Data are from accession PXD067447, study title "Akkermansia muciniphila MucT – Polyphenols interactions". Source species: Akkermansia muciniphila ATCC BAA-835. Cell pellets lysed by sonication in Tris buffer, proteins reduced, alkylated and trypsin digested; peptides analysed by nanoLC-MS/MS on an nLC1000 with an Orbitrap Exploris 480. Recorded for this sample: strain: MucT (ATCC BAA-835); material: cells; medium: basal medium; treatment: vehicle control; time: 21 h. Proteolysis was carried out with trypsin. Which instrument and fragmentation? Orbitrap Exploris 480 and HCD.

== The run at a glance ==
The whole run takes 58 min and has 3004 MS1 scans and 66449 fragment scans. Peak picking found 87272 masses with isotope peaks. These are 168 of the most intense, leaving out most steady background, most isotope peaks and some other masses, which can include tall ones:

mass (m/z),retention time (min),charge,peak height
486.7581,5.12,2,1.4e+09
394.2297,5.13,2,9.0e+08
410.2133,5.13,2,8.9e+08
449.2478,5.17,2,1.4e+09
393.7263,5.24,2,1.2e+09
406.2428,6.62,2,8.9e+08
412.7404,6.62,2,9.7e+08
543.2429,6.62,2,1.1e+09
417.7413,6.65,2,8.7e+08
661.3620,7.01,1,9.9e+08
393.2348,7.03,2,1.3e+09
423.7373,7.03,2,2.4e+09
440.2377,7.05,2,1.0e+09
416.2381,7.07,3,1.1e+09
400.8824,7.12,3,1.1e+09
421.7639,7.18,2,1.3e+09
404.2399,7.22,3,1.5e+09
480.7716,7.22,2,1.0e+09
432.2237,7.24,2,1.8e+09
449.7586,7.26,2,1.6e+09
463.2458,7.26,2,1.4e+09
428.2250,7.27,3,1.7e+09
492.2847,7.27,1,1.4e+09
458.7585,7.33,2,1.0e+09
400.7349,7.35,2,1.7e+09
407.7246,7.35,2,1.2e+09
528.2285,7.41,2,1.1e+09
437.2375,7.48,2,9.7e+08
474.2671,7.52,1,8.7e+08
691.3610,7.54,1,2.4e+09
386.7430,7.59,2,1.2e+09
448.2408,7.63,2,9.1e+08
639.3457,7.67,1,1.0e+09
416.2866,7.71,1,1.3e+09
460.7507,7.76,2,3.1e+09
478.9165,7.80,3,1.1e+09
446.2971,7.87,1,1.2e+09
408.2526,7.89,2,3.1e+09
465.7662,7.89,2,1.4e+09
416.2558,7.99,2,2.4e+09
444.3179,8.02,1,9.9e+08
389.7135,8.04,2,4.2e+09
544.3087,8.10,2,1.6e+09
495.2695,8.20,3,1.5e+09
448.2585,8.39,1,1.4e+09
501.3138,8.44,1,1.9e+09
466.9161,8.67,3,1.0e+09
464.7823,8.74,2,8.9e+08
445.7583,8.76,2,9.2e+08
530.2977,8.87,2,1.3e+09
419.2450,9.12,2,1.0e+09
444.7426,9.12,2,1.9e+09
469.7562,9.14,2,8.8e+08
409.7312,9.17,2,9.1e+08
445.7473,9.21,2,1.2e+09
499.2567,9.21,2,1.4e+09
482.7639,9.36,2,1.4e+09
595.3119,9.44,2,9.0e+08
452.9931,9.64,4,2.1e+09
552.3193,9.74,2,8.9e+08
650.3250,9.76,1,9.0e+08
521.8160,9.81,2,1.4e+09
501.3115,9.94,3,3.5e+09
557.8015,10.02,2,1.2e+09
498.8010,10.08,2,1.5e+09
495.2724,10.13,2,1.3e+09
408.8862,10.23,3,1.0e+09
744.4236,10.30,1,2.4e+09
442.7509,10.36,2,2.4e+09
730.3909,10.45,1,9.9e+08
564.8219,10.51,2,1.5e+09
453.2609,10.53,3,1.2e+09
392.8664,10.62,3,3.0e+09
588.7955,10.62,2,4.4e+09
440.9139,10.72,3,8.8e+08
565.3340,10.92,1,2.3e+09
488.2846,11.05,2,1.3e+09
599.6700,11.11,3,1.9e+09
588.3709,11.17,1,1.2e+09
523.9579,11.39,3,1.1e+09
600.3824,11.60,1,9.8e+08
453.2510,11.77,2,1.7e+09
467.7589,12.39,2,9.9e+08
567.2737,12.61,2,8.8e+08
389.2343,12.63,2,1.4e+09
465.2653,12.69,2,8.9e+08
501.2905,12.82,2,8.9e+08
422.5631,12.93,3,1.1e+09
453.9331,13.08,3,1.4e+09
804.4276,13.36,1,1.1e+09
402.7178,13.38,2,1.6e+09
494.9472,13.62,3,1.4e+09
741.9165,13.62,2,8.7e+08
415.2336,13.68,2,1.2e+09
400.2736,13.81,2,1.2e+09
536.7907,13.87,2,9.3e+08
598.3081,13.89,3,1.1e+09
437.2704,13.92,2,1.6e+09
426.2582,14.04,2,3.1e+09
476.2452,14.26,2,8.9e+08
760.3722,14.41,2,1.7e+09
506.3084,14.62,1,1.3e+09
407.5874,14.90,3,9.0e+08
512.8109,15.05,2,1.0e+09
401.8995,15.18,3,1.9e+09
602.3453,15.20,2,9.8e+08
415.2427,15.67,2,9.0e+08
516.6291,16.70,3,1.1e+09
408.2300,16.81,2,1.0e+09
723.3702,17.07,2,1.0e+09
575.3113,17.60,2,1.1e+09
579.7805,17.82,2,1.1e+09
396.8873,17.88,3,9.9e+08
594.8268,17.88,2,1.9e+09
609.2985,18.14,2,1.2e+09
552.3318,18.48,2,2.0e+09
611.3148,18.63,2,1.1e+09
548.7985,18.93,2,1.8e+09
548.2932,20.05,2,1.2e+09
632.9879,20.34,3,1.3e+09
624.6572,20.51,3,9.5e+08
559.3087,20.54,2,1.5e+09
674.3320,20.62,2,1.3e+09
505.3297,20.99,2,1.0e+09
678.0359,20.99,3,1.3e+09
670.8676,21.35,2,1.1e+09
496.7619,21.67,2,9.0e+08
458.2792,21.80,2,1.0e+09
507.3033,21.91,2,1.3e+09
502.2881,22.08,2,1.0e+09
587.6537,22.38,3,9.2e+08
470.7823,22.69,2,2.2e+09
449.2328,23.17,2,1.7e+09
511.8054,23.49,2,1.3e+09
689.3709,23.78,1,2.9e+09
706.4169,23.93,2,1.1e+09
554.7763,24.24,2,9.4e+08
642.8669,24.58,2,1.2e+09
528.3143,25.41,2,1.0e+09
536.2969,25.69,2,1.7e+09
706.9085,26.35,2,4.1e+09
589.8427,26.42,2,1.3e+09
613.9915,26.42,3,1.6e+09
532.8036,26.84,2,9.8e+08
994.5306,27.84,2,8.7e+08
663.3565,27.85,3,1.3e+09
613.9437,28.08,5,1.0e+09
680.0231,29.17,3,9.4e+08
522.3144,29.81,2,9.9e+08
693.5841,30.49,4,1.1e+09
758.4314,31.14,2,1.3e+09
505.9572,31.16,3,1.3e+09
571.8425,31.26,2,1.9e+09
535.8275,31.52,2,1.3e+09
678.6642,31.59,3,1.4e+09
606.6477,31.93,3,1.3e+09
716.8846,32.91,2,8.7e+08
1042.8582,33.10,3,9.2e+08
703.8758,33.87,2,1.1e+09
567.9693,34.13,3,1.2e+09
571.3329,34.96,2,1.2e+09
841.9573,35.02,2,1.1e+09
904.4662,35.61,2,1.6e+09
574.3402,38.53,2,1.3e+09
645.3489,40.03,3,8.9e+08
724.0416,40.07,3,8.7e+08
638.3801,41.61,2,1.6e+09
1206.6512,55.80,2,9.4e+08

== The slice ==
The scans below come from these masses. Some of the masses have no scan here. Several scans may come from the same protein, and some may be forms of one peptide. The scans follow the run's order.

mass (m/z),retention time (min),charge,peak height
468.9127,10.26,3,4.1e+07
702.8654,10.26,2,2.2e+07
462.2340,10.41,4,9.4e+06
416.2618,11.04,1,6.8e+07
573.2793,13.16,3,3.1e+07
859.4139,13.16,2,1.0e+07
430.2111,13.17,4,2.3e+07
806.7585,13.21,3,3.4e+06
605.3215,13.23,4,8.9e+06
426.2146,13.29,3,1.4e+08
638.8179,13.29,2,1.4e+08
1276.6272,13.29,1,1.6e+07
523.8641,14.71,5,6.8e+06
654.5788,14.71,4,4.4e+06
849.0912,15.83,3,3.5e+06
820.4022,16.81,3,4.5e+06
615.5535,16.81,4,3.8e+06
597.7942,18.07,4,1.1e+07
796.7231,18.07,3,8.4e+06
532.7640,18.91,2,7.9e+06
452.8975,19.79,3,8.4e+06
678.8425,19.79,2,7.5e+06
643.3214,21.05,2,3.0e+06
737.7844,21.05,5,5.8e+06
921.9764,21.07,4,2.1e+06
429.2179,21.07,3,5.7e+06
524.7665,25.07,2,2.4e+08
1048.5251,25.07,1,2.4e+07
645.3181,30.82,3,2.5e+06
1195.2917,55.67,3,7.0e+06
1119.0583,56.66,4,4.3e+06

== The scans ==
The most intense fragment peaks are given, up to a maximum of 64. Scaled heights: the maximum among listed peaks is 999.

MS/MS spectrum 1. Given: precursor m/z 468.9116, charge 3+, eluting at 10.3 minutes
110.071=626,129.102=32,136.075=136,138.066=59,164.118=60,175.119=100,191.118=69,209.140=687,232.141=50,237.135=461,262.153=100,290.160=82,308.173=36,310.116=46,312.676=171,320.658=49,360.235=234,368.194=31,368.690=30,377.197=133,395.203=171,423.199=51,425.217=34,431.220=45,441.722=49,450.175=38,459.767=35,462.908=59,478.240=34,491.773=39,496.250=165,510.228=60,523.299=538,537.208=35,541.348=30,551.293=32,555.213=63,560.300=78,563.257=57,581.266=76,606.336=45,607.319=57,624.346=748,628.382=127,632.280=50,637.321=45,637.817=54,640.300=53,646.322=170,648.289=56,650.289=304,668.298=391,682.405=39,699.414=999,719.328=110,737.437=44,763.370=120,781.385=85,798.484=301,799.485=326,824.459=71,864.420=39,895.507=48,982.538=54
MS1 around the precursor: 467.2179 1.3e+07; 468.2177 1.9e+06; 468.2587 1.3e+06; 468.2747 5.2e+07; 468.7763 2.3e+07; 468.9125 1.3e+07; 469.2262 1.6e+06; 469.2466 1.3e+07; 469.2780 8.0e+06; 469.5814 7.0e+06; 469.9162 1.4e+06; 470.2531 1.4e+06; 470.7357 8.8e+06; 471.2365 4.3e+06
Interpreted peaks:
- y3 +GRK, 360.235
- y4 +Y, 523.299
- y4(2+), 262.153
- y5 +T, 624.346
- y5(2+), 312.676
- y6 +I, 737.437
- y7 +S, 824.459
- y8 +A, 895.507
- y9 +S, 982.538
- y9(2+), 491.773
- y10(2+) +H, 560.300
- y12(2+) +GD, 646.322
- y12(3+), 431.220
- b4, 423.199
- b5 +S, 510.228
- b6 +A, 581.266
- b7 +S, 668.298
- b8 +I, 781.385
- b9(2+) +T, 441.722
- y1-H2O, 129.102
- y5-H2O, 606.336
- y5-NH3, 607.319
- y10-H2O(2+), 551.293
- y12-H2O(2+), 637.321
- y12-NH3(2+), 637.817
- b6-H2O, 563.257
- b7-H2O, 650.289
- b8-H2O, 763.370
- b9-H2O, 864.420
- precursor-H2O(3+), 462.908
- internal-GDH, 310.116
- internal-TYGR, 478.240
- imm(H), 110.071
- imm(Y), 136.075
Likeliest peptide: LGDHSASITYGRK
Conf.: very strong
Source protein: Tryptophan synthase beta chain (trpB, B2UM74)
Apparently also in the isolation window: HVASGPLVR (2+, m/z 468.27): y1 175.119, b2 237.135, b3 308.173, b4 395.203, y5 541.348, y6 628.382, y7 699.414, y8 798.484

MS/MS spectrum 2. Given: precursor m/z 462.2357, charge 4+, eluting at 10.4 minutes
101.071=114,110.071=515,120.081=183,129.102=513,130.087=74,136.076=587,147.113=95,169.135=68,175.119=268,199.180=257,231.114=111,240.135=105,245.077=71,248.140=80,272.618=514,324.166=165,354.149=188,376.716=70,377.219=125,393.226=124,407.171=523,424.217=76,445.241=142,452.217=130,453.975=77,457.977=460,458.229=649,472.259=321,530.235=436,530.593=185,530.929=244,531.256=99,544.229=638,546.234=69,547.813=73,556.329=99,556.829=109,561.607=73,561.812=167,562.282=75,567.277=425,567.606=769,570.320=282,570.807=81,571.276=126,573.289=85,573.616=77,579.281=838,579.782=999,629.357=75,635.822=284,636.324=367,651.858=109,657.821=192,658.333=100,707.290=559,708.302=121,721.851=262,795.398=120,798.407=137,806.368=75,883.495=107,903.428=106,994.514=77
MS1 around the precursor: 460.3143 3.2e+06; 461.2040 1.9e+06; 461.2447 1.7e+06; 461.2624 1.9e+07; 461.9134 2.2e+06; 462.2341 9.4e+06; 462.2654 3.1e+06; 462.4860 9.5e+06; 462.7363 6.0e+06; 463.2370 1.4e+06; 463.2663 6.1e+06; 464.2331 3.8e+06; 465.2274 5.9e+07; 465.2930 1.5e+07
Interpreted peaks:
- y1 +R, 175.119
- y3 +CE, 407.171
- y4 +H, 544.229
- y4(2+), 272.618
- y5 +Y, 707.290
- y5(2+), 354.149
- y6 +V, 806.368
- y7(2+) +P, 452.217
- y11(2+), 657.821
- y12(2+) +Q, 721.851
- y13(3+) +F, 530.593
- b8(2+), 472.259
- b10(2+) +PV, 570.320
- b11(2+) +Y, 651.858
- b2-NH3, 240.135
- b2-H2O(2+), 120.081
- b10-NH3(2+), 561.812
- precursor-NH3(4+), 457.977
- imm(Q), 101.071
- imm(H), 110.071
- imm(Y), 136.076
- precursor-NH3(4+) M+1, 458.229
- y13(3+) M+1, 530.929
Likeliest peptide: KQFQGRPTPVYHCER
Conf.: very strong
Source protein: Tryptophan synthase beta chain (trpB, B2UM74)

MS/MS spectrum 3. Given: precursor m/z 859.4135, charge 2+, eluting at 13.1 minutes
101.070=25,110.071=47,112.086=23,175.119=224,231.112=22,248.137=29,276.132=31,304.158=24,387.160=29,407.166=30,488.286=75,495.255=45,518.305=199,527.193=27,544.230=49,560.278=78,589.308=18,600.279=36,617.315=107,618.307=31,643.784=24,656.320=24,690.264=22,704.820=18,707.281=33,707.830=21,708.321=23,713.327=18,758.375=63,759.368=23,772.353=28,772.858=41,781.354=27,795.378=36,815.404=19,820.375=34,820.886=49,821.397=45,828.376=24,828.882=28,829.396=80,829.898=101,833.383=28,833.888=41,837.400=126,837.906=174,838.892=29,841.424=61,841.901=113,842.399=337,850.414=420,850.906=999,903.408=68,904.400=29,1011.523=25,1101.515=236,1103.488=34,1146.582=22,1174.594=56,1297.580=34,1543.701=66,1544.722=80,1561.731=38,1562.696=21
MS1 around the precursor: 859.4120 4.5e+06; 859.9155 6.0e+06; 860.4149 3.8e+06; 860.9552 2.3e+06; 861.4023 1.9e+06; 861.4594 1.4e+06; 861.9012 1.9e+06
Relative to scan 2, this peptide measures about 128.10 Da lighter. The peaks in common include that scan's y1, y3, y4 and y5.
Interpreted peaks:
- y1 +R, 175.119
- y2 +E, 304.158
- y3 +C, 407.166
- y4 +H, 544.230
- y5 +Y, 707.281
- y7 +PV, 903.408
- y9 +PT, 1101.515
- y13(2+), 795.378
- b2 +QF, 276.132
- b5 +QGR, 617.315
- b7 +PT, 815.404
- b9 +PV, 1011.523
- b10 +Y, 1174.594
- b11(2+) +H, 656.320
- b12(2+) +C, 707.830
- b13 +E, 1543.701
- b13(2+), 772.353
- y4-NH3, 527.193
- y5-NH3, 690.264
- y11-NH3, 1297.580
- y12-NH3(2+), 713.327
- b3-NH3, 387.160
- b5-NH3, 600.279
- a1, 101.070
- a2, 248.137
- precursor-H2O(2+), 850.414
- precursor-NH3(2+), 850.906
- imm(H), 110.071
- imm(R-NH3), 112.086
- b13(2+) M+1, 772.858
Likeliest peptide: QFQGRPTPVYHCER
Conf.: very strong
Source protein: Tryptophan synthase beta chain (trpB, B2UM74)

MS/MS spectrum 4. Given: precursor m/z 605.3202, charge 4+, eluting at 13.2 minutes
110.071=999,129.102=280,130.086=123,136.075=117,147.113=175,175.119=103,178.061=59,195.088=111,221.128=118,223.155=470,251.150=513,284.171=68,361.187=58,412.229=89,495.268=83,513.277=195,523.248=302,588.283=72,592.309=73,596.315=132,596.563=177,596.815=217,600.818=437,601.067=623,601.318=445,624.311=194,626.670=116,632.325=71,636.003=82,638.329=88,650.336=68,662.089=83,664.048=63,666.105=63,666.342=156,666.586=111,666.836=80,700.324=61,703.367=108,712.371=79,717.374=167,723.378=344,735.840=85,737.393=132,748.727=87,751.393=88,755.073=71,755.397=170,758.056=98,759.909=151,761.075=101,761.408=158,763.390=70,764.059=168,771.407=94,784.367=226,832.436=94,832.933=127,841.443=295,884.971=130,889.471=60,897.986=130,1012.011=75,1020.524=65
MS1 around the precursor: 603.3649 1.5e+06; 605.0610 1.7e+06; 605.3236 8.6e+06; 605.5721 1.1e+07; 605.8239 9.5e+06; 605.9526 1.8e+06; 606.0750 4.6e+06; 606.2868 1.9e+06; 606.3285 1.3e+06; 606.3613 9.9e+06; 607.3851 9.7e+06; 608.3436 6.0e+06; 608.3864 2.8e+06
Interpreted peaks:
- y1 +K, 147.113
- y2 +H, 284.171
- y4 +GA, 412.229
- y5 +T, 513.277
- y6 +H, 650.336
- y12(2+), 703.367
- y13(2+) +L, 759.909
- y14(2+) +Y, 841.443
- y15(2+) +I, 897.986
- y19(3+), 723.378
- y20(3+) +L, 761.075
- b2 +HL, 251.150
- b6, 624.311
- b7 +I, 737.393
- b13(2+), 771.407
- b15(2+) +LN, 884.971
- b16(3+) +H, 636.003
- b19(3+) +TGA, 712.371
- b20(3+) +H, 758.056
- y1-H2O, 129.102
- y1-NH3, 130.086
- y5-H2O, 495.268
- y6-H2O, 632.325
- y13-NH3(2+), 751.393
- y14-H2O(2+), 832.436
- y14-NH3(2+), 832.933
- y15-NH3(2+), 889.471
- a2, 223.155
- a6, 596.315
- precursor-H2O(4+), 600.818
- precursor-NH3(4+), 601.067
- imm(H), 110.071
- imm(Y), 136.075
- precursor-NH3(4+) M+1, 601.318
- y20(3+) M+1, 761.408
Likeliest peptide: HLGTSQIYLKREDLNHTGAHK
Conf.: very strong
Source protein: Tryptophan synthase beta chain (trpB, B2UM74)

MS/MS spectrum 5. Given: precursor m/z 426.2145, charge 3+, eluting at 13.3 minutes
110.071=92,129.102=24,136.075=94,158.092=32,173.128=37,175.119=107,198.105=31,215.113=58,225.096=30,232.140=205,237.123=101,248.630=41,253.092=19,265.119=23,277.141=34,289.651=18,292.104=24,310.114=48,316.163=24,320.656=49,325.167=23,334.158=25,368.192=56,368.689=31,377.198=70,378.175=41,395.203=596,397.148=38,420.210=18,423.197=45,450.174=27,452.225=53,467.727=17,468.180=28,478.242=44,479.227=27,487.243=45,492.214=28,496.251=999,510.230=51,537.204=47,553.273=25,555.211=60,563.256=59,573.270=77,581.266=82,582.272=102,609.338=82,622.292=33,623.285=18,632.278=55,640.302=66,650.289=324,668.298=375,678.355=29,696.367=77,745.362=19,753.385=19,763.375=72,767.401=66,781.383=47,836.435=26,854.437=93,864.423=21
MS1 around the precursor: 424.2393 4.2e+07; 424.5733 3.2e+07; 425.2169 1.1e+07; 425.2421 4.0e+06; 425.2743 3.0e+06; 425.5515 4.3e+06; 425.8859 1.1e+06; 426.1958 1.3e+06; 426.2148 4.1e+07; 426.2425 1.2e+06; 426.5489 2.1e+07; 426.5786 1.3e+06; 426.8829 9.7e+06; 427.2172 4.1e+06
Compared with scan 1, the neutral mass is about 128.09 Da lighter. Shared peaks include scan 1's b4, b5, b6, b7 and b8. Shifted by that mass, divided by the ion's charge: scan 1's y3 to 232.140 (y2 here), y4 to 395.203 (y3 here), y4(2+) to 198.105 (y3(2+) here), y5 to 496.251 (y4 here), y5(2+) to 248.630 (y4(2+) here).
Interpreted peaks:
- y1 +R, 175.119
- y2 +G, 232.140
- y3 +Y, 395.203
- y3(2+), 198.105
- y4 +T, 496.251
- y4(2+), 248.630
- y5 +I, 609.338
- y6 +S, 696.367
- y7 +A, 767.401
- y8 +S, 854.437
- y11(2+) +GDH, 582.272
- b4, 423.197
- b5 +S, 510.230
- b6 +A, 581.266
- b7 +S, 668.298
- b8 +I, 781.383
- y1-NH3, 158.092
- y2-NH3, 215.113
- y3-NH3, 378.175
- y4-H2O, 478.242
- y4-NH3, 479.227
- y6-H2O, 678.355
- y9-H2O(2+), 487.243
- y11-H2O(2+), 573.270
- b5-H2O, 492.214
- b6-H2O, 563.256
- b7-H2O, 650.289
- b8-H2O, 763.375
- b9-H2O, 864.423
- a6, 553.273
- a7, 640.302
- a8, 753.385
- precursor-H2O(3+), 420.210
- internal-HS, 225.096
- internal-TY-CO, 237.123
- internal-DH, 253.092
- internal-TY, 265.119
- internal-GDH, 310.114
- internal-GDHS, 397.148
- imm(H), 110.071
- imm(Y), 136.075
Likeliest peptide: LGDHSASITYGR
Conf.: very strong
Source protein: Tryptophan synthase beta chain (trpB, B2UM74)

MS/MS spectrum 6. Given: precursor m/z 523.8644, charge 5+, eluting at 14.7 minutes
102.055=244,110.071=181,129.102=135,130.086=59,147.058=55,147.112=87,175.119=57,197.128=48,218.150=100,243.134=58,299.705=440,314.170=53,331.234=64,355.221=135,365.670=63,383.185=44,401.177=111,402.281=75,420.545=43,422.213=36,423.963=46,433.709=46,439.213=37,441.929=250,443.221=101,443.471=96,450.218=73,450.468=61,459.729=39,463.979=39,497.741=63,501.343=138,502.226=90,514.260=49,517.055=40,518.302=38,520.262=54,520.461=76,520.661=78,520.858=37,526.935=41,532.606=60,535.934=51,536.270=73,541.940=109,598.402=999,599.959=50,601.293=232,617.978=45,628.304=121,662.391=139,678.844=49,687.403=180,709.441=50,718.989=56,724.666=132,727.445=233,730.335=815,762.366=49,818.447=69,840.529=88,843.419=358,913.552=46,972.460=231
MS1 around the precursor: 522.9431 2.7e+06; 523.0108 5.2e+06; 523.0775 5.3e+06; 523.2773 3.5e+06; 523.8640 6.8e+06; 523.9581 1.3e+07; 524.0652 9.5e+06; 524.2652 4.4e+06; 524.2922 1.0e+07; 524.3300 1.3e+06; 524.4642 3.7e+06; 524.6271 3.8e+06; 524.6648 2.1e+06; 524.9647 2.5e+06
Interpreted peaks:
- y1 +K, 147.112
- y2 +A, 218.150
- y3 +L, 331.234
- y5 +GL, 501.343
- y7 +GE, 687.403
- y8 +M, 818.447
- y12(2+), 678.844
- b3 +RED, 401.177
- b4 +L, 514.260
- b5 +N, 628.304
- b6(2+) +H, 383.185
- b7(2+) +T, 433.709
- b9(2+) +GA, 497.741
- b11(3+) +HK, 420.545
- b14(3+) +LNH, 541.940
- b15(3+) +C[Propionamide], 599.959
- b19(3+), 724.666
- b20(3+) +L, 762.366
- y1-H2O, 129.102
- y1-NH3, 130.086
- precursor-H2O(5+), 520.262
- precursor-NH3(5+), 520.461
- imm(E), 102.055
- imm(H), 110.071
- precursor-NH3(5+) M+1, 520.661
- precursor-NH3(5+) M+2, 520.858
Likeliest peptide: REDLNHTGAHKLNHC[Propionamide]MGEGLLAK
Conf.: strong
Source protein: Tryptophan synthase beta chain (trpB, B2UM74)

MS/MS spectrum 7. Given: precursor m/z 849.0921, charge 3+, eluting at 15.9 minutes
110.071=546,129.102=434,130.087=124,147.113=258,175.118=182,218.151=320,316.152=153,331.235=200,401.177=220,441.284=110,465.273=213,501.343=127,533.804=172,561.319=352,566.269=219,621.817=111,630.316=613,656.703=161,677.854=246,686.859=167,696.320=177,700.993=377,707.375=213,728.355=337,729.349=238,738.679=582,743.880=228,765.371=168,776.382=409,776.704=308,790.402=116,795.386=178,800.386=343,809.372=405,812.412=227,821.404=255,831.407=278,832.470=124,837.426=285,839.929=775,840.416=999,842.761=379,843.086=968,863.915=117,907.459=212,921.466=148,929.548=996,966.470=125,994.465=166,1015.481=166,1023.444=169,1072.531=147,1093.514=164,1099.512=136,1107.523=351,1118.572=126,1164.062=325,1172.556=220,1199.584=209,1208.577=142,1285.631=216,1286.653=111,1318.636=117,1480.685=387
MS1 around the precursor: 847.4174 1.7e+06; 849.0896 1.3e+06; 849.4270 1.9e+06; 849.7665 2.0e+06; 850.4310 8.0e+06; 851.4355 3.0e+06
Interpreted peaks:
- y1 +K, 147.113
- y2 +A, 218.151
- y3 +L, 331.235
- y5 +GL, 501.343
- y9, 921.466
- y11 +NH, 1172.556
- y12 +L, 1285.631
- y13(2+) +K, 707.375
- y16(2+) +GAH, 839.929
- y20(2+), 1072.531
- b3 +RED, 401.177
- b6 +LNH, 765.371
- b9 +TGA, 994.465
- b10(2+) +H, 566.269
- b11(2+) +K, 630.316
- b12(2+) +L, 686.859
- b13(2+) +N, 743.880
- b14(2+) +H, 812.412
- b15(2+) +C, 863.915
- b20(2+), 1107.523
- b21(2+) +L, 1164.062
- b22(2+) +A, 1199.584
- y1-H2O, 129.102
- y1-NH3, 130.087
- y16-NH3(2+), 831.407
- b12-H2O(2+), 677.854
- precursor-H2O(3+), 842.761
- precursor-NH3(3+), 843.086
- imm(H), 110.071
Likeliest peptide: REDLNHTGAHKLNHCMGEGLLAK as its M+1 isotope
Conf.: very strong
Source protein: Tryptophan synthase beta chain (trpB, B2UM74)

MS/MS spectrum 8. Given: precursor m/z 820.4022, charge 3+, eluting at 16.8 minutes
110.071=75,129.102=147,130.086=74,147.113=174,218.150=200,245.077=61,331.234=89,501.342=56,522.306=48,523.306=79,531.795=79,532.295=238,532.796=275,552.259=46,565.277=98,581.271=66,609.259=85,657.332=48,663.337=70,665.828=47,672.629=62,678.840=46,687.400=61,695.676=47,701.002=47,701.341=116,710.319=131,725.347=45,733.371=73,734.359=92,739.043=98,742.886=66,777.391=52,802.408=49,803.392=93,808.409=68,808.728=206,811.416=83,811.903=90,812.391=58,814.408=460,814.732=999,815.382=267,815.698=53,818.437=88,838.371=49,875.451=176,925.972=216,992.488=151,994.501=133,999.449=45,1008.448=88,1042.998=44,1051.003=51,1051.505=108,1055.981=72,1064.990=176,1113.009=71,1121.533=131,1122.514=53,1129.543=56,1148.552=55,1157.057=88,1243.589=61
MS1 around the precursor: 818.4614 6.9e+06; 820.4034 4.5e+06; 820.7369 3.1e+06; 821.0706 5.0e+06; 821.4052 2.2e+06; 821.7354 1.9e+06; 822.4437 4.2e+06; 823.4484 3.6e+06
Against scan 6, the neutral mass is about 156.10 Da lighter. The peaks in common include that scan's y1, y2, y3, y5, y7, y8 and y12(2+). Moved by the same mass: that scan's b3 to 245.077 (b2 here).
Interpreted peaks:
- y1 +K, 147.113
- y2 +A, 218.150
- y3 +L, 331.234
- y5 +GL, 501.342
- y7 +GE, 687.400
- y8 +M, 818.437
- y9 +C[Propionamide], 992.488
- y10 +H, 1129.543
- y10(2+), 565.277
- y11 +N, 1243.589
- y12(2+) +L, 678.840
- y13(2+) +K, 742.886
- y14(2+) +H, 811.416
- y16(2+) +GA, 875.451
- y17(2+) +T, 925.972
- y18(2+) +H, 994.501
- y19(2+) +N, 1051.505
- y20(3+) +L, 739.043
- y21(3+) +D, 777.391
- b2 +ED, 245.077
- b5 +LNH, 609.259
- b6 +T, 710.319
- b8 +GA, 838.371
- b10(2+) +HK, 552.259
- b12(2+) +LN, 665.828
- b13(2+) +H, 734.359
- b18(2+), 1008.448
- b19(2+) +L, 1064.990
- b20(2+) +L, 1121.533
- b21(2+) +A, 1157.057
- y1-H2O, 129.102
- y1-NH3, 130.086
- y14-H2O(2+), 802.408
- y19-NH3(2+), 1042.998
- b13-H2O(2+), 725.347
- b14-H2O(2+), 812.391
- b18-H2O(2+), 999.449
- b19-H2O(2+), 1055.981
- b20-NH3(2+), 1113.009
- b21-NH3(2+), 1148.552
- a5, 581.271
- precursor-H2O(3+), 814.408
- precursor-NH3(3+), 814.732
- imm(H), 110.071
Likeliest peptide: EDLNHTGAHKLNHC[Propionamide]MGEGLLAK
Conf.: strong
Source protein: Tryptophan synthase beta chain (trpB, B2UM74)

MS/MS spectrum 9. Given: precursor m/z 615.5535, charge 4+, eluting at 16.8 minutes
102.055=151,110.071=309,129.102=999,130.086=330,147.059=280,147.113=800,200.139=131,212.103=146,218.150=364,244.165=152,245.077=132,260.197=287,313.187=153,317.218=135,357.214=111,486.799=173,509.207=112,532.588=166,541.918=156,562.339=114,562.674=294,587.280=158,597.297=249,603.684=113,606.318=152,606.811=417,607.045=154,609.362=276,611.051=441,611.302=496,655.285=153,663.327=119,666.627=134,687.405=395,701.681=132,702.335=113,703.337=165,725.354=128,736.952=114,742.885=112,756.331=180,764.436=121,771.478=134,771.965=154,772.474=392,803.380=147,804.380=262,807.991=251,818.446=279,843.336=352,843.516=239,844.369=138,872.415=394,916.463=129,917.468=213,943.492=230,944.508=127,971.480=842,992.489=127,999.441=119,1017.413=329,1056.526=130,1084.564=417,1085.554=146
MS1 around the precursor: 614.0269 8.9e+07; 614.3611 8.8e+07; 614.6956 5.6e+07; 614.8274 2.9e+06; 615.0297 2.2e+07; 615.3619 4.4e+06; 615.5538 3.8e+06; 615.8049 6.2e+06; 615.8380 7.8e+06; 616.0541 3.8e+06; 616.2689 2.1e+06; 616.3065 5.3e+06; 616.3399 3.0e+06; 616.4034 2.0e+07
Interpreted peaks:
- y1 +K, 147.113
- y2 +A, 218.150
- y7, 687.405
- y8 +M, 818.446
- y9 +C[Propionamide], 992.489
- y13(2+), 742.885
- b2 +ED, 245.077
- y1-H2O, 129.102
- y1-NH3, 130.086
- y2-H2O, 200.139
- b13-H2O(2+), 725.354
- b18-H2O(2+), 999.441
- a1, 102.055
- precursor-H2O(4+), 611.051
- precursor-NH3(4+), 611.302
- imm(H), 110.071
Likeliest peptide: EDLNHTGAHKLNHC[Propionamide]MGEGLLAK
Conf.: weak
Source protein: Tryptophan synthase beta chain (trpB, B2UM74), if the peptide is right

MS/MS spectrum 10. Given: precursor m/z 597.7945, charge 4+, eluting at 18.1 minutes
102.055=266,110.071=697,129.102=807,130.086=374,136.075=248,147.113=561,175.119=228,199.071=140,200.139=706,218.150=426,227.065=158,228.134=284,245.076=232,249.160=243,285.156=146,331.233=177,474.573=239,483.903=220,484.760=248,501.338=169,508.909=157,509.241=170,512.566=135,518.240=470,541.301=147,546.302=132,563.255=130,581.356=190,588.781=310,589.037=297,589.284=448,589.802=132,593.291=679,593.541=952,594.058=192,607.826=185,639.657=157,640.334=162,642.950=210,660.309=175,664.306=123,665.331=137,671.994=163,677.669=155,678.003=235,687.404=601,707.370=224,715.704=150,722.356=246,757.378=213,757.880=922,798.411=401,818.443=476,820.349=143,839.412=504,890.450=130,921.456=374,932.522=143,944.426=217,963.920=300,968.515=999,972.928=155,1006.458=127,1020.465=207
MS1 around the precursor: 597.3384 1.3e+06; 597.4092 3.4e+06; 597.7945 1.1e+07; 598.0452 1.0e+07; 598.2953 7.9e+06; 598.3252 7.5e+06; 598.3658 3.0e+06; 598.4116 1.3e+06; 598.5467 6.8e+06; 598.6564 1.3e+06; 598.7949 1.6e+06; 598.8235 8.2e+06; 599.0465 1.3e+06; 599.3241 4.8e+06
Against scan 8, the neutral mass is about 71.04 Da lighter. Recurring here: that scan's b2, y1, y2, y3, y5, y7 and y8. Shifted by that mass, divided by the ion's charge: that scan's b18(2+) to 972.928, y9 to 921.456, y13(2+) to 707.370, y17(2+) to 890.450.
Interpreted peaks:
- y1 +K, 147.113
- y2 +A, 218.150
- y3 +L, 331.233
- y5 +GL, 501.338
- y7 +GE, 687.404
- y8 +M, 818.443
- y9 +C, 921.456
- y13(2+), 707.370
- y17(2+), 890.450
- y18(3+) +H, 639.657
- y19(3+) +N, 677.669
- b2 +ED, 245.076
- b18(2+), 972.928
- y1-H2O, 129.102
- y1-NH3, 130.086
- y2-H2O, 200.139
- b2-H2O, 227.065
- b18-H2O(2+), 963.920
- b19-H2O(2+), 1020.465
- a1, 102.055
- precursor-H2O(4+), 593.291
- precursor-NH3(4+), 593.541
- internal-LN, 228.134
- imm(H), 110.071
- y19(3+) M+1, 678.003
Likeliest peptide: EDLNHTGAHKLNHCMGEGLLAK
Conf.: very strong
Source protein: Tryptophan synthase beta chain (trpB, B2UM74)

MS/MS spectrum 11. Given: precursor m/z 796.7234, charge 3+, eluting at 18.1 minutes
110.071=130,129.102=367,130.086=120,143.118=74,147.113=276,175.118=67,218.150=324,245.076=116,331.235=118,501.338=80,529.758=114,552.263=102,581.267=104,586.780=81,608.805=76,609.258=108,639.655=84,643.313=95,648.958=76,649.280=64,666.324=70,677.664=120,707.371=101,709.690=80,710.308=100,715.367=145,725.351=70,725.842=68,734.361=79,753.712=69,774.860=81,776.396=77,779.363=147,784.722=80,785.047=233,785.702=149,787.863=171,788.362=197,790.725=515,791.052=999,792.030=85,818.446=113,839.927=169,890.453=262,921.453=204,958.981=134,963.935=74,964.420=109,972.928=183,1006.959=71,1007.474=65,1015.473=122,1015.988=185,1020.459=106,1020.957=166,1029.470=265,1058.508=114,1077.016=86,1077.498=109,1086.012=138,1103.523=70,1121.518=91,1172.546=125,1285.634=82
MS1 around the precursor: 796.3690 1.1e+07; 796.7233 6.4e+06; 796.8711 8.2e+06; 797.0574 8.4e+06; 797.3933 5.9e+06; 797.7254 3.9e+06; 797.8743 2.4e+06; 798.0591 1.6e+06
The same neutral mass as scan 10, at another charge and at about the same time. Shared peaks include scan 10's y1, y2, y3, y5, y8, y9, y13(2+) and y17(2+).
Interpreted peaks:
- y1 +K, 147.113
- y2 +A, 218.150
- y3 +L, 331.235
- y5 +GL, 501.338
- y8 +MGE, 818.446
- y9 +C, 921.453
- y10 +H, 1058.508
- y10(2+), 529.758
- y11 +N, 1172.546
- y11(2+), 586.780
- y12 +L, 1285.634
- y12(2+), 643.313
- y13(2+) +K, 707.371
- y16(2+) +GAH, 839.927
- y17(2+) +T, 890.453
- y18(2+) +H, 958.981
- y19(2+) +N, 1015.988
- y20(3+) +L, 715.367
- y21(3+) +D, 753.712
- b2 +ED, 245.076
- b5 +LNH, 609.258
- b6 +T, 710.308
- b10, 1103.523
- b10(2+), 552.263
- b11(2+) +L, 608.805
- b13(2+) +NH, 734.361
- b18(2+), 972.928
- b19(2+) +L, 1029.470
- b20(2+) +L, 1086.012
- b21(2+) +A, 1121.518
- y1-H2O, 129.102
- y1-NH3, 130.086
- b13-H2O(2+), 725.351
- b13-NH3(2+), 725.842
- b18-NH3(2+), 964.420
- b19-H2O(2+), 1020.459
- b19-NH3(2+), 1020.957
- b20-H2O(2+), 1077.016
- b20-NH3(2+), 1077.498
- a5, 581.267
- precursor-H2O(3+), 790.725
- precursor-NH3(3+), 791.052
- imm(H), 110.071
Likeliest peptide: EDLNHTGAHKLNHCMGEGLLAK
Conf.: very strong
Source protein: Tryptophan synthase beta chain (trpB, B2UM74)

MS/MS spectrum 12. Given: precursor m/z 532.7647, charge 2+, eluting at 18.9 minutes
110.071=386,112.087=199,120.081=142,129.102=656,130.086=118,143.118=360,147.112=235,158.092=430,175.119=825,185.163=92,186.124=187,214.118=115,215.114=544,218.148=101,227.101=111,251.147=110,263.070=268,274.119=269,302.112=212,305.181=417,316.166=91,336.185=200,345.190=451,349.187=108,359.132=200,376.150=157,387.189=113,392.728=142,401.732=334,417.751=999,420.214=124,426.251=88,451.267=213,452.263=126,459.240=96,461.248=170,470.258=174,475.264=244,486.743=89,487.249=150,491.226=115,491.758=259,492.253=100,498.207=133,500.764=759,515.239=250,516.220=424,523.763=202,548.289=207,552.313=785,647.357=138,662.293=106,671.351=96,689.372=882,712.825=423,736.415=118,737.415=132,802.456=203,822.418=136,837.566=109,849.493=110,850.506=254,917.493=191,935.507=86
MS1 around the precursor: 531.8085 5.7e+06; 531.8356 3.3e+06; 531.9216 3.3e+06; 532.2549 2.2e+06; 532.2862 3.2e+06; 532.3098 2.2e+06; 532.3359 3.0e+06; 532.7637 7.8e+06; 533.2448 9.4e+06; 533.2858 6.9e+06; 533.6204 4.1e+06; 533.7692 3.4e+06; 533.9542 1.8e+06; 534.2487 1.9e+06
Interpreted peaks:
- y1 +R, 175.119
- y3 +YL, 451.267
- y4 +T, 552.313
- y5 +H, 689.372
- y5(2+), 345.190
- y6 +L, 802.456
- y6(2+), 401.732
- y7(2+) +D, 459.240
- b2 +M[Oxidation]D, 263.070
- b3 +L, 376.150
- y1-NH3, 158.092
- y5-H2O(2+), 336.185
- y6-H2O(2+), 392.728
- precursor-CH4SO(2+), 500.764
- precursor-H2O(2+), 523.763
- imm(H), 110.071
- imm(R-NH3), 112.087
Likeliest peptide: M[Oxidation]DLHTYLR
Conf.: very strong
Source protein: Tryptophan synthase beta chain (trpB, B2UM74)

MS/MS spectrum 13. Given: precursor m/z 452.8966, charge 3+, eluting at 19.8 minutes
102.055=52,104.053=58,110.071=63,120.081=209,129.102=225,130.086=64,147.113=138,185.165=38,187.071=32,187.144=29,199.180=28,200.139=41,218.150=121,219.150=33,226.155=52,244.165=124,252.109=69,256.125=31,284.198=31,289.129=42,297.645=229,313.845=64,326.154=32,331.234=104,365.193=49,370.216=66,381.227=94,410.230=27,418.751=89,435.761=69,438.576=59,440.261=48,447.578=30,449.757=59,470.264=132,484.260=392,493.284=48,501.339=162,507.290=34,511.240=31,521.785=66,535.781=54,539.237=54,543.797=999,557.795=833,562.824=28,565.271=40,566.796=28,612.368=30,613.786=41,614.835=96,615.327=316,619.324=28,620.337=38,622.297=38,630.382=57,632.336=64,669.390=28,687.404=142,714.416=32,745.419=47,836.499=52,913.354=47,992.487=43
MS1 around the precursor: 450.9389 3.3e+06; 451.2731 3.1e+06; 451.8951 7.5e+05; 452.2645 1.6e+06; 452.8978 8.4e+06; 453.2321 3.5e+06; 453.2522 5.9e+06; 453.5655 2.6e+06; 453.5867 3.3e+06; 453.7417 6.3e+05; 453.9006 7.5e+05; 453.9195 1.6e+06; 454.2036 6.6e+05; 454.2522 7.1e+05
Relative to scan 8, the neutral mass is about 1102.52 Da lighter. The peaks in common include that scan's y1, y2, y3, y5, y7 and y9.
Interpreted peaks:
- y1 +K, 147.113
- y2 +A, 218.150
- y3 +L, 331.234
- y5 +GL, 501.339
- y6 +E, 630.382
- y7 +G, 687.404
- y9 +C[Propionamide]M, 992.487
- y11(2+) +NH, 622.297
- b3 +LNH, 365.193
- b4 +C[Propionamide], 539.237
- y1-H2O, 129.102
- y1-NH3, 130.086
- y6-H2O, 612.368
- y7-H2O, 669.390
- y11-NH3(2+), 613.786
- a2, 200.139
- internal-GLL, 284.198
- imm(E), 102.055
- imm(M), 104.053
- imm(H), 110.071
Likeliest peptide: LNHC[Propionamide]MGEGLLAK
Conf.: strong
Source protein: Tryptophan synthase beta chain (trpB, B2UM74)

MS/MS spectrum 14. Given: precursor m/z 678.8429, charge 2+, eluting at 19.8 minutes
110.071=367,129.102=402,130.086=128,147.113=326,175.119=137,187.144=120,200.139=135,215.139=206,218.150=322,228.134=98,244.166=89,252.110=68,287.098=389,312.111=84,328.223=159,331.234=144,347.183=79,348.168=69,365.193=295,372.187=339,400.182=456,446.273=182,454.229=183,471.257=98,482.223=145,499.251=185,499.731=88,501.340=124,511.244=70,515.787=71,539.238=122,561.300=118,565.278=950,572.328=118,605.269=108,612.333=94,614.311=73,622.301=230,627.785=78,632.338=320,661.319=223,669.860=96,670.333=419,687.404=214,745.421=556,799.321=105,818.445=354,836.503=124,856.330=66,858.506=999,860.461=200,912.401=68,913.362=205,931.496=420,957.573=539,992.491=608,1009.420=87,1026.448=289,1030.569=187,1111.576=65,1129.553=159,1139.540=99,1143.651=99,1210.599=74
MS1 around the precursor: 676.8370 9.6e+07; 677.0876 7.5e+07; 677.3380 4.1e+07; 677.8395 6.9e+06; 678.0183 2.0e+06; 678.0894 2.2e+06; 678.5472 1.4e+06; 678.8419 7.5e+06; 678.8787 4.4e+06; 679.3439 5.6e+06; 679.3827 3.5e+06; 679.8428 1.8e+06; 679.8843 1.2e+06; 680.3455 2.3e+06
The same neutral mass as scan 13, in a different charge state and at about the same time. Recurring here: that scan's b4, y1, y2, y3, y5, y7, y9 and y11(2+).
Interpreted peaks:
- y1 +K, 147.113
- y2 +A, 218.150
- y3 +L, 331.234
- y5 +GL, 501.340
- y7 +GE, 687.404
- y8 +M, 818.445
- y9 +C[Propionamide], 992.491
- y10 +H, 1129.553
- y10(2+), 565.278
- y11(2+) +N, 622.301
- b2 +LN, 228.134
- b3 +H, 365.193
- b4 +C[Propionamide], 539.238
- b8, 913.362
- b9 +L, 1026.448
- b10 +L, 1139.540
- y1-H2O, 129.102
- y1-NH3, 130.086
- b3-H2O, 347.183
- b3-NH3, 348.168
- b9-NH3, 1009.420
- a2, 200.139
- a4, 511.244
- precursor-NH3(2+), 670.333
- internal-NH, 252.110
- internal-HC[Propionamide], 312.111
- imm(H), 110.071
Likeliest peptide: LNHC[Propionamide]MGEGLLAK
Conf.: strong
Source protein: Tryptophan synthase beta chain (trpB, B2UM74)

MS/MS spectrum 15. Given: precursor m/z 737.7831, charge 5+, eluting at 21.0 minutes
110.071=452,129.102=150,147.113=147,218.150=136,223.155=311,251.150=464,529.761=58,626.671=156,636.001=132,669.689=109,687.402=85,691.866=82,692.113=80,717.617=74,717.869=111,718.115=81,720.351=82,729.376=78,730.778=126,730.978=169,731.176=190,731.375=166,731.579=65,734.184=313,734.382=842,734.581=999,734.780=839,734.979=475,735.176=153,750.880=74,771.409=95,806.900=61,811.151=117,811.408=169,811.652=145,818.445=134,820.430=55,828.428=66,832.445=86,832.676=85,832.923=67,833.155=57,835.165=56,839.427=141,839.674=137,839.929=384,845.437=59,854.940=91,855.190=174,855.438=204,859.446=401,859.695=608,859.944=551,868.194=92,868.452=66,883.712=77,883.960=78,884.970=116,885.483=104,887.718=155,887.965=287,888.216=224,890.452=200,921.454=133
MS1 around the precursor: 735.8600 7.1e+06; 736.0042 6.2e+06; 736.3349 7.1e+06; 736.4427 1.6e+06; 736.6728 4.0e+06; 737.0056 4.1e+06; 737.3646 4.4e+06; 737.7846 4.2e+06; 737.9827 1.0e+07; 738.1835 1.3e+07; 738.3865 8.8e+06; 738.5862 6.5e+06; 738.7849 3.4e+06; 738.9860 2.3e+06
Against scan 4, this peptide measures about 1266.63 Da heavier. Recurring here: that scan's b2, b13(2+), b15(2+), b16(3+) and y1.
Interpreted peaks:
- y1 +K, 147.113
- y2 +A, 218.150
- y7, 687.402
- y8 +M, 818.445
- y9 +C, 921.454
- y10(2+) +H, 529.761
- y16(2+), 839.929
- y17(2+) +T, 890.452
- b2 +HL, 251.150
- b13(2+), 771.409
- b15(2+) +LN, 884.970
- b16(3+) +H, 636.001
- b17(3+) +T, 669.689
- y1-H2O, 129.102
- a2, 223.155
- precursor-H2O(5+), 734.184
- precursor-NH3(5+), 734.382
- imm(H), 110.071
- precursor-NH3(5+) M+1, 734.581
- precursor-NH3(5+) M+2, 734.780
- precursor-NH3(5+) M+3, 734.979
Likeliest peptide: HLGTSQIYLKREDLNHTGAHKLNHCMGEGLLAK
Conf.: strong
Source protein: Tryptophan synthase beta chain (trpB, B2UM74)

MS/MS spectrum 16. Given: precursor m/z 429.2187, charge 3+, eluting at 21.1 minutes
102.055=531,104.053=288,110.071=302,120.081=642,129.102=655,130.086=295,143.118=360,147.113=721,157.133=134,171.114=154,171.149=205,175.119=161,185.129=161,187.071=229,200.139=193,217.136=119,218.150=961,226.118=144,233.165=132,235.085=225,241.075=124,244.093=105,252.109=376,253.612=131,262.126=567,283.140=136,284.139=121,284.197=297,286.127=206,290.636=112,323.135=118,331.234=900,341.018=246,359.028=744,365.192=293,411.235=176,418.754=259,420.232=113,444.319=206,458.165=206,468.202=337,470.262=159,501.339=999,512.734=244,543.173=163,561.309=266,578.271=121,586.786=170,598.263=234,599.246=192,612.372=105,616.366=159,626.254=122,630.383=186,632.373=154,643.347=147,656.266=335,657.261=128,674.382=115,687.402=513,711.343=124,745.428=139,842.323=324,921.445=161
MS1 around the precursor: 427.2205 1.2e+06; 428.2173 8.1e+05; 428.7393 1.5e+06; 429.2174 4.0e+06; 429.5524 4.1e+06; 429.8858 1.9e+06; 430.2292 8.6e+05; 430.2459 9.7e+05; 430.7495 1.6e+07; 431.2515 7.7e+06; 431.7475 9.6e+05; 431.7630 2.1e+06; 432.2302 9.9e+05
Relative to scan 13, the neutral mass is about 71.03 Da lighter. Recurring here: that scan's b3, y1, y2, y3, y5, y6 and y7. Moved by the same mass, divided by the ion's charge: scan 13's b4 to 468.202, y9 to 921.445, y11(2+) to 586.786.
Interpreted peaks:
- y1 +K, 147.113
- y2 +A, 218.150
- y3 +L, 331.234
- y4 +L, 444.319
- y5 +G, 501.339
- y6 +E, 630.383
- y7 +G, 687.402
- y9 +CM, 921.445
- y11(2+) +NH, 586.786
- b3 +LNH, 365.192
- b4 +C, 468.202
- b5 +M, 599.246
- b6 +G, 656.266
- b8 +EG, 842.323
- y1-H2O, 129.102
- y1-NH3, 130.086
- y6-H2O, 612.372
- y11-NH3(2+), 578.271
- a2, 200.139
- internal-GL-CO, 143.118
- internal-LA-CO, 157.133
- internal-GL, 171.114
- internal-LA, 185.129
- internal-GE, 187.071
- internal-HC, 241.075
- internal-GEG, 244.093
- internal-NH, 252.109
- internal-GLL, 284.197
- imm(E), 102.055
- imm(M), 104.053
- imm(H), 110.071
Likeliest peptide: LNHCMGEGLLAK
Conf.: very strong
Source protein: Tryptophan synthase beta chain (trpB, B2UM74)

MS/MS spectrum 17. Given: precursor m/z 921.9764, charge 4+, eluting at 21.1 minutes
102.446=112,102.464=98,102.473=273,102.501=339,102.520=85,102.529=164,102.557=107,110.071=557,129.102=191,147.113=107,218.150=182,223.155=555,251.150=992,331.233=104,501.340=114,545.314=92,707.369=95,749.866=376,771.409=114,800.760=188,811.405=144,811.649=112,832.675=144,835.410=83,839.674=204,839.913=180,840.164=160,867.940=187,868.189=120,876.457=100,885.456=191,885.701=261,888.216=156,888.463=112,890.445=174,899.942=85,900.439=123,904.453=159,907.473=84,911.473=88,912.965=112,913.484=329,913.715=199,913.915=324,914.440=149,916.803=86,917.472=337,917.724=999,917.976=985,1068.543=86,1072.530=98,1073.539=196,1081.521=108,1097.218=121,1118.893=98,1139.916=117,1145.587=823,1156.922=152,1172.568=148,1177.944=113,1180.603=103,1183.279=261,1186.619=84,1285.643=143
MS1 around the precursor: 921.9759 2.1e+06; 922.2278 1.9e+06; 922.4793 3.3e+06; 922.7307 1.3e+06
The same neutral mass as scan 15, at another charge and at about the same time. The peaks in common include scan 15's b2, b13(2+), y1, y2, y16(2+) and y17(2+).
Interpreted peaks:
- y1 +K, 147.113
- y2 +A, 218.150
- y3 +L, 331.233
- y5 +GL, 501.340
- y11, 1172.568
- y12 +L, 1285.643
- y13(2+) +K, 707.369
- y15(2+) +AH, 811.405
- y16(2+) +G, 839.913
- y17(2+) +T, 890.445
- y20(2+) +LNH, 1072.530
- y31(3+), 1145.587
- y32(3+) +L, 1183.279
- b2 +HL, 251.150
- b13(2+), 771.409
- b21(3+), 800.760
- b23(3+) +LN, 876.457
- b30(3+), 1118.893
- y1-H2O, 129.102
- a2, 223.155
- precursor-H2O(4+), 917.472
- precursor-NH3(4+), 917.724
- imm(H), 110.071
- precursor-NH3(4+) M+1, 917.976
Likeliest peptide: HLGTSQIYLKREDLNHTGAHKLNHCMGEGLLAK
Conf.: strong
Source protein: Tryptophan synthase beta chain (trpB, B2UM74)

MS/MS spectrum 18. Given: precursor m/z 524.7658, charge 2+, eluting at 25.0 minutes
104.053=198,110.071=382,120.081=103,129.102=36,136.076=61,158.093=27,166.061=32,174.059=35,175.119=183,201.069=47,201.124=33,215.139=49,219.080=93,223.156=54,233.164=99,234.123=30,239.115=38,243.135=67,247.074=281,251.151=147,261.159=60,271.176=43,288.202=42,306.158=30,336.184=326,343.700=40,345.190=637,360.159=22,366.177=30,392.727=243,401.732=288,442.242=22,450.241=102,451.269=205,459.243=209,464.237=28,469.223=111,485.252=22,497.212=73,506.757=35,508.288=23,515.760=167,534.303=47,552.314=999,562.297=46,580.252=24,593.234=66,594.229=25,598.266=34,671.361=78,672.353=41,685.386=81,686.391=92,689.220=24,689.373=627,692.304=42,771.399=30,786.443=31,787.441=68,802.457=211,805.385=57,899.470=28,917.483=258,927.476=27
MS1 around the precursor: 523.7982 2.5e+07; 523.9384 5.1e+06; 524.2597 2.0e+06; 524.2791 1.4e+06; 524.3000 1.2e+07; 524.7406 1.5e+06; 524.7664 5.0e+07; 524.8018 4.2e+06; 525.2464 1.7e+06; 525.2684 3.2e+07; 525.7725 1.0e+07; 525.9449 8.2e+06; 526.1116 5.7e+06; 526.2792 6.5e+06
Against scan 12, the neutral mass is about 16.00 Da lighter. Shared peaks include scan 12's y1, y3, y4, y5, y5(2+), y6, y6(2+) and y7(2+). Shifted by that mass: scan 12's b2 to 247.074, b3 to 360.159.
Interpreted peaks:
- y1 +R, 175.119
- y2 +L, 288.202
- y3 +Y, 451.269
- y4 +T, 552.314
- y5 +H, 689.373
- y5(2+), 345.190
- y6 +L, 802.457
- y6(2+), 401.732
- y7 +D, 917.483
- y7(2+), 459.243
- b2 +MD, 247.074
- b3 +L, 360.159
- b4 +H, 497.212
- b5 +T, 598.266
- y1-NH3, 158.093
- y2-NH3, 271.176
- y4-H2O, 534.303
- y5-H2O, 671.361
- y5-H2O(2+), 336.184
- y6-H2O(2+), 392.727
- y7-H2O, 899.470
- y7-H2O(2+), 450.241
- b5-H2O, 580.252
- a2, 219.080
- a4, 469.223
- precursor-H2O(2+), 515.760
- internal-LH-CO, 223.156
- internal-HT, 239.115
- internal-LH, 251.151
- internal-DLH, 366.177
- imm(M), 104.053
- imm(H), 110.071
- imm(Y), 136.076
Likeliest peptide: MDLHTYLR
Conf.: very strong
Source protein: Tryptophan synthase beta chain (trpB, B2UM74)

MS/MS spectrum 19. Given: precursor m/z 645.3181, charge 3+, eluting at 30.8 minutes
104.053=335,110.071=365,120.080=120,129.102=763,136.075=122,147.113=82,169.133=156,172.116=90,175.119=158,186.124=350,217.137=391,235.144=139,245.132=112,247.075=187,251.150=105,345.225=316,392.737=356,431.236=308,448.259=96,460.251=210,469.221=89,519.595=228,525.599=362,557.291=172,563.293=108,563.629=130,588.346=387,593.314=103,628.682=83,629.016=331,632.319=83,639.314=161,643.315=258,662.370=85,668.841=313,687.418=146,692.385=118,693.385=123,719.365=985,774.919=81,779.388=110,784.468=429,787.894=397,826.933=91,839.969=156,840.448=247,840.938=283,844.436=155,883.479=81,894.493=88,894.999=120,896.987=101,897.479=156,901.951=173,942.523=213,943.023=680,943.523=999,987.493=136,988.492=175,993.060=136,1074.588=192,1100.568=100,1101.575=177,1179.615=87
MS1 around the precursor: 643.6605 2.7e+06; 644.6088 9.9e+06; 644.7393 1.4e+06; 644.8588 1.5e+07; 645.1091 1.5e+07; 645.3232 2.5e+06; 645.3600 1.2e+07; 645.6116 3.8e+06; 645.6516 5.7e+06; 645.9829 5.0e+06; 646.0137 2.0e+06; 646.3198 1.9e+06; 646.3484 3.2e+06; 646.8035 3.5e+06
Against scan 18, the neutral mass is about 885.42 Da heavier. The peaks in common include that scan's b2 and y1. Moved by the same mass, divided by the ion's charge: that scan's y5(2+) to 787.894 (y13(2+) here), y6(2+) to 844.436 (y14(2+) here), y7(2+) to 901.951 (y15(2+) here).
Interpreted peaks:
- y1 +R, 175.119
- y4 +AQG, 431.236
- y6 +PD, 643.315
- y11(2+), 668.841
- y12(2+) +T, 719.365
- y13(2+) +H, 787.894
- y13(3+), 525.599
- y14(2+) +L, 844.436
- y14(3+), 563.293
- y15(2+) +D, 901.951
- b2 +MD, 247.075
- y13-NH3(2+), 779.388
- precursor-H2O(3+), 639.314
- imm(M), 104.053
- imm(H), 110.071
- imm(F), 120.080
- imm(Y), 136.075
- y14(3+) M+1, 563.629
Likeliest peptide: MDLHTYLRNFPDAQGR
Conf.: very strong
Source protein: Tryptophan synthase beta chain (trpB, B2UM74)
Apparently also in the isolation window: MLGKYVPGSFERLEAIPVKDGLR (4+, m/z 644.61): b2 245.132, y3 345.225, y4 460.251, y5 588.346, b5 593.314, y6 687.418, b6 692.385, y7 784.468

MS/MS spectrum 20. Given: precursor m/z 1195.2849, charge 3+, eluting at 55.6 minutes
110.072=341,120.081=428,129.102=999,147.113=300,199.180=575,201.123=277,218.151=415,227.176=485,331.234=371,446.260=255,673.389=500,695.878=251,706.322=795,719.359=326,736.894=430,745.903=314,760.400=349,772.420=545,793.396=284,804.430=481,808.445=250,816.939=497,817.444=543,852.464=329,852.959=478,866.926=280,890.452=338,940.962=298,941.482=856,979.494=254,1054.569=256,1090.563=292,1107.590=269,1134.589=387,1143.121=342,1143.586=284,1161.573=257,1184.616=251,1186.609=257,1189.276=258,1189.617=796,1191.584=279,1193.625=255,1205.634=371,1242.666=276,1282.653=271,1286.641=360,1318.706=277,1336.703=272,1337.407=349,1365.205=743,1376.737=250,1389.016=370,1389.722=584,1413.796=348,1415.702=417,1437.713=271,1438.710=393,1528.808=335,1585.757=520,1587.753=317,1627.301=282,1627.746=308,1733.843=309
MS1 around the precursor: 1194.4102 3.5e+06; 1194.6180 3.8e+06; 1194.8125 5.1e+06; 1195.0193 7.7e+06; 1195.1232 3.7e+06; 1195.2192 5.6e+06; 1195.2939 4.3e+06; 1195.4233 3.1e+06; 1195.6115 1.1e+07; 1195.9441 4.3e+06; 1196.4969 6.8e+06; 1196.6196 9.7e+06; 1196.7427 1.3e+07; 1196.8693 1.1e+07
Interpreted peaks:
- y1 +K, 147.113
- y2 +A, 218.151
- y3 +I, 331.234
- y4 +D, 446.260
- y7 +GAV, 673.389
- y8 +M, 804.430
- y9 +H, 941.482
- y10 +I, 1054.569
- y12 +CE, 1286.641
- y15 +GLE, 1585.757
- y15(2+), 793.396
- y16(2+) +F, 866.926
- y23(2+), 1189.617
- b2 +II, 227.176
- b12, 1134.589
- b13 +A, 1205.634
- b14 +L, 1318.706
- b15 +A, 1389.722
- b16(2+) +T, 745.903
- b18(2+) +AA, 816.939
- b19(2+) +A, 852.464
- y1-H2O, 129.102
- y2-NH3, 201.123
- b16-H2O(2+), 736.894
- b17-H2O(2+), 772.420
- b25-H2O(2+), 1191.584
- a2, 199.180
- precursor-NH3(3+), 1189.276
- imm(H), 110.072
- imm(F), 120.081
- b18(2+) M+1, 817.444
- b19(2+) M+1, 852.959
Likeliest peptide: IIAETGAGQHGVALATAAAFFGLECEIHMGAVDIAK as its M+1 isotope
Conf.: strong
Source protein: Tryptophan synthase beta chain (trpB, B2UM74)

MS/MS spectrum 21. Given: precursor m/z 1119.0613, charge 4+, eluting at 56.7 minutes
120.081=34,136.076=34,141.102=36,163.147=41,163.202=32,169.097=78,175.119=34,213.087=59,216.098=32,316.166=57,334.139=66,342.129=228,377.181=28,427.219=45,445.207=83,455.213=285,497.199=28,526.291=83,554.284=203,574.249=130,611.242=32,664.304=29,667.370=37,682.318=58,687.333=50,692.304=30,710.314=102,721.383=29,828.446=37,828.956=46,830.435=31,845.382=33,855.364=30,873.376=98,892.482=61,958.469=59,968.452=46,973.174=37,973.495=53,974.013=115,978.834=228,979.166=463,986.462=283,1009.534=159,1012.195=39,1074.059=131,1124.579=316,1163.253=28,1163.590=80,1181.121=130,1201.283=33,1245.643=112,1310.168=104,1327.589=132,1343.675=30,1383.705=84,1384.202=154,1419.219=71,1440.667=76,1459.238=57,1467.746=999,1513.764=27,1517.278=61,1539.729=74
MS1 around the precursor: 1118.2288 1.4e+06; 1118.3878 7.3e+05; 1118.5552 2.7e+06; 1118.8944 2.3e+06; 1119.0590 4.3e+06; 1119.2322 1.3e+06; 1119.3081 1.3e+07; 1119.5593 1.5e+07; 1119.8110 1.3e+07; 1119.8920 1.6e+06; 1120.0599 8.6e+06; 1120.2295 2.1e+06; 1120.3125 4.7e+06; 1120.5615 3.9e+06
Interpreted peaks:
- y1 +R, 175.119
- y12(2+), 721.383
- y14(2+) +TI, 828.446
- y15(2+) +Q, 892.482
- y16(2+) +Y, 974.013
- y17(2+) +A, 1009.534
- y18(2+) +E, 1074.059
- y19(2+) +T, 1124.579
- y20(2+) +I, 1181.121
- y21(2+) +E, 1245.643
- y22(2+) +E, 1310.168
- y23(2+) +F, 1383.705
- y24(2+) +A, 1419.219
- y25(2+) +P, 1467.746
- y25(3+), 978.834
- y26(2+) +V, 1517.278
- y30(3+), 1163.253
- b3 +FGE, 334.139
- b4 +Y, 497.199
- b6 +GG, 611.242
- b7 +V, 710.314
- b8 +Y, 873.376
- b9 +L, 986.462
- b12 +PDE, 1327.589
- b13 +L, 1440.667
- b14 +V, 1539.729
- y25-NH3(2+), 1459.238
- b7-H2O, 692.304
- b8-H2O, 855.364
- b9-H2O, 968.452
- a7, 682.318
- a8, 845.382
- a9, 958.469
- internal-PA-CO, 141.102
- internal-PA, 169.097
- internal-PD, 213.087
- internal-PAF, 316.166
- internal-PDE, 342.129
- internal-YGGV, 377.181
- internal-PAFE, 445.207
- internal-LPDE, 455.213
- internal-PDELV, 554.284
- internal-PAFEE, 574.249
- internal-PAFEEI, 687.333
- imm(F), 120.081
- imm(Y), 136.076
- y14(2+) M+1, 828.956
- y25(3+) M+1, 979.166
- y30(3+) M+1, 1163.590
- y23(2+) M+1, 1384.202
Likeliest peptide: FGEYGGVYLPDELVPAFEEITEAYQTIAHSAQFINELRR
Conf.: very strong
Source protein: Tryptophan synthase beta chain (trpB, B2UM74)

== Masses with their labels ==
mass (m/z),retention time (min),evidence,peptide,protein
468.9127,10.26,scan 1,LGDHSASITYGRK,trpB
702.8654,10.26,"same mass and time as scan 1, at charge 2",LGDHSASITYGRK,trpB
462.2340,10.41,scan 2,KQFQGRPTPVYHCER,trpB
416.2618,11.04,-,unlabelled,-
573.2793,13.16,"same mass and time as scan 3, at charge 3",QFQGRPTPVYHCER,trpB
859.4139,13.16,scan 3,QFQGRPTPVYHCER,trpB
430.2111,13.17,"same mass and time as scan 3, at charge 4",QFQGRPTPVYHCER,trpB
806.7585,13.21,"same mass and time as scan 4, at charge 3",HLGTSQIYLKREDLNHTGAHK,trpB
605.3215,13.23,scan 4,HLGTSQIYLKREDLNHTGAHK,trpB
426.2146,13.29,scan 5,LGDHSASITYGR,trpB
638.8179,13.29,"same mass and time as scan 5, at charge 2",LGDHSASITYGR,trpB
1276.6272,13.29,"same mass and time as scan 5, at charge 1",LGDHSASITYGR,trpB
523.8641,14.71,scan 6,REDLNHTGAHKLNHC[Propionamide]MGEGLLAK,trpB
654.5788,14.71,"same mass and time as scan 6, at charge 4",REDLNHTGAHKLNHC[Propionamide]MGEGLLAK,trpB
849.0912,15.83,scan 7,REDLNHTGAHKLNHCMGEGLLAK as its M+1 isotope,trpB
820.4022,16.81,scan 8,EDLNHTGAHKLNHC[Propionamide]MGEGLLAK,trpB
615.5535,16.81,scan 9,EDLNHTGAHKLNHC[Propionamide]MGEGLLAK (only a guess),"trpB, if the peptide is right"
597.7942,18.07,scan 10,EDLNHTGAHKLNHCMGEGLLAK,trpB
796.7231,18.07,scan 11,EDLNHTGAHKLNHCMGEGLLAK,trpB
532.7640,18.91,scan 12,M[Oxidation]DLHTYLR,trpB
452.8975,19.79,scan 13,LNHC[Propionamide]MGEGLLAK,trpB
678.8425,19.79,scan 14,LNHC[Propionamide]MGEGLLAK,trpB
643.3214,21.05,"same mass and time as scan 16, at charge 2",LNHCMGEGLLAK,trpB
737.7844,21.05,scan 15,HLGTSQIYLKREDLNHTGAHKLNHCMGEGLLAK,trpB
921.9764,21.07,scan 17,HLGTSQIYLKREDLNHTGAHKLNHCMGEGLLAK,trpB
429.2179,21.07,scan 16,LNHCMGEGLLAK,trpB
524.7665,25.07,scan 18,MDLHTYLR,trpB
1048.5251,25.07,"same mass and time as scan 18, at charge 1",MDLHTYLR,trpB
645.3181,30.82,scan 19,MDLHTYLRNFPDAQGR,trpB
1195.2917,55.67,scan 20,IIAETGAGQHGVALATAAAFFGLECEIHMGAVDIAK as its M+1 isotope,trpB
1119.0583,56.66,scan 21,FGEYGGVYLPDELVPAFEEITEAYQTIAHSAQFINELRR,trpB

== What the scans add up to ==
- Scans 1, 2, 3, 4, 5, 6, 7, 8, 10, 11, 12, 13, 14, 15, 16, 17, 18, 19, 20 and 21: 13 peptides of Tryptophan synthase beta chain (trpB, B2UM74). These scans cover residues 1-55, 58-72, 76-108, 115-150 and 272-284 of its 407 residues. Scan 9 may belong here too.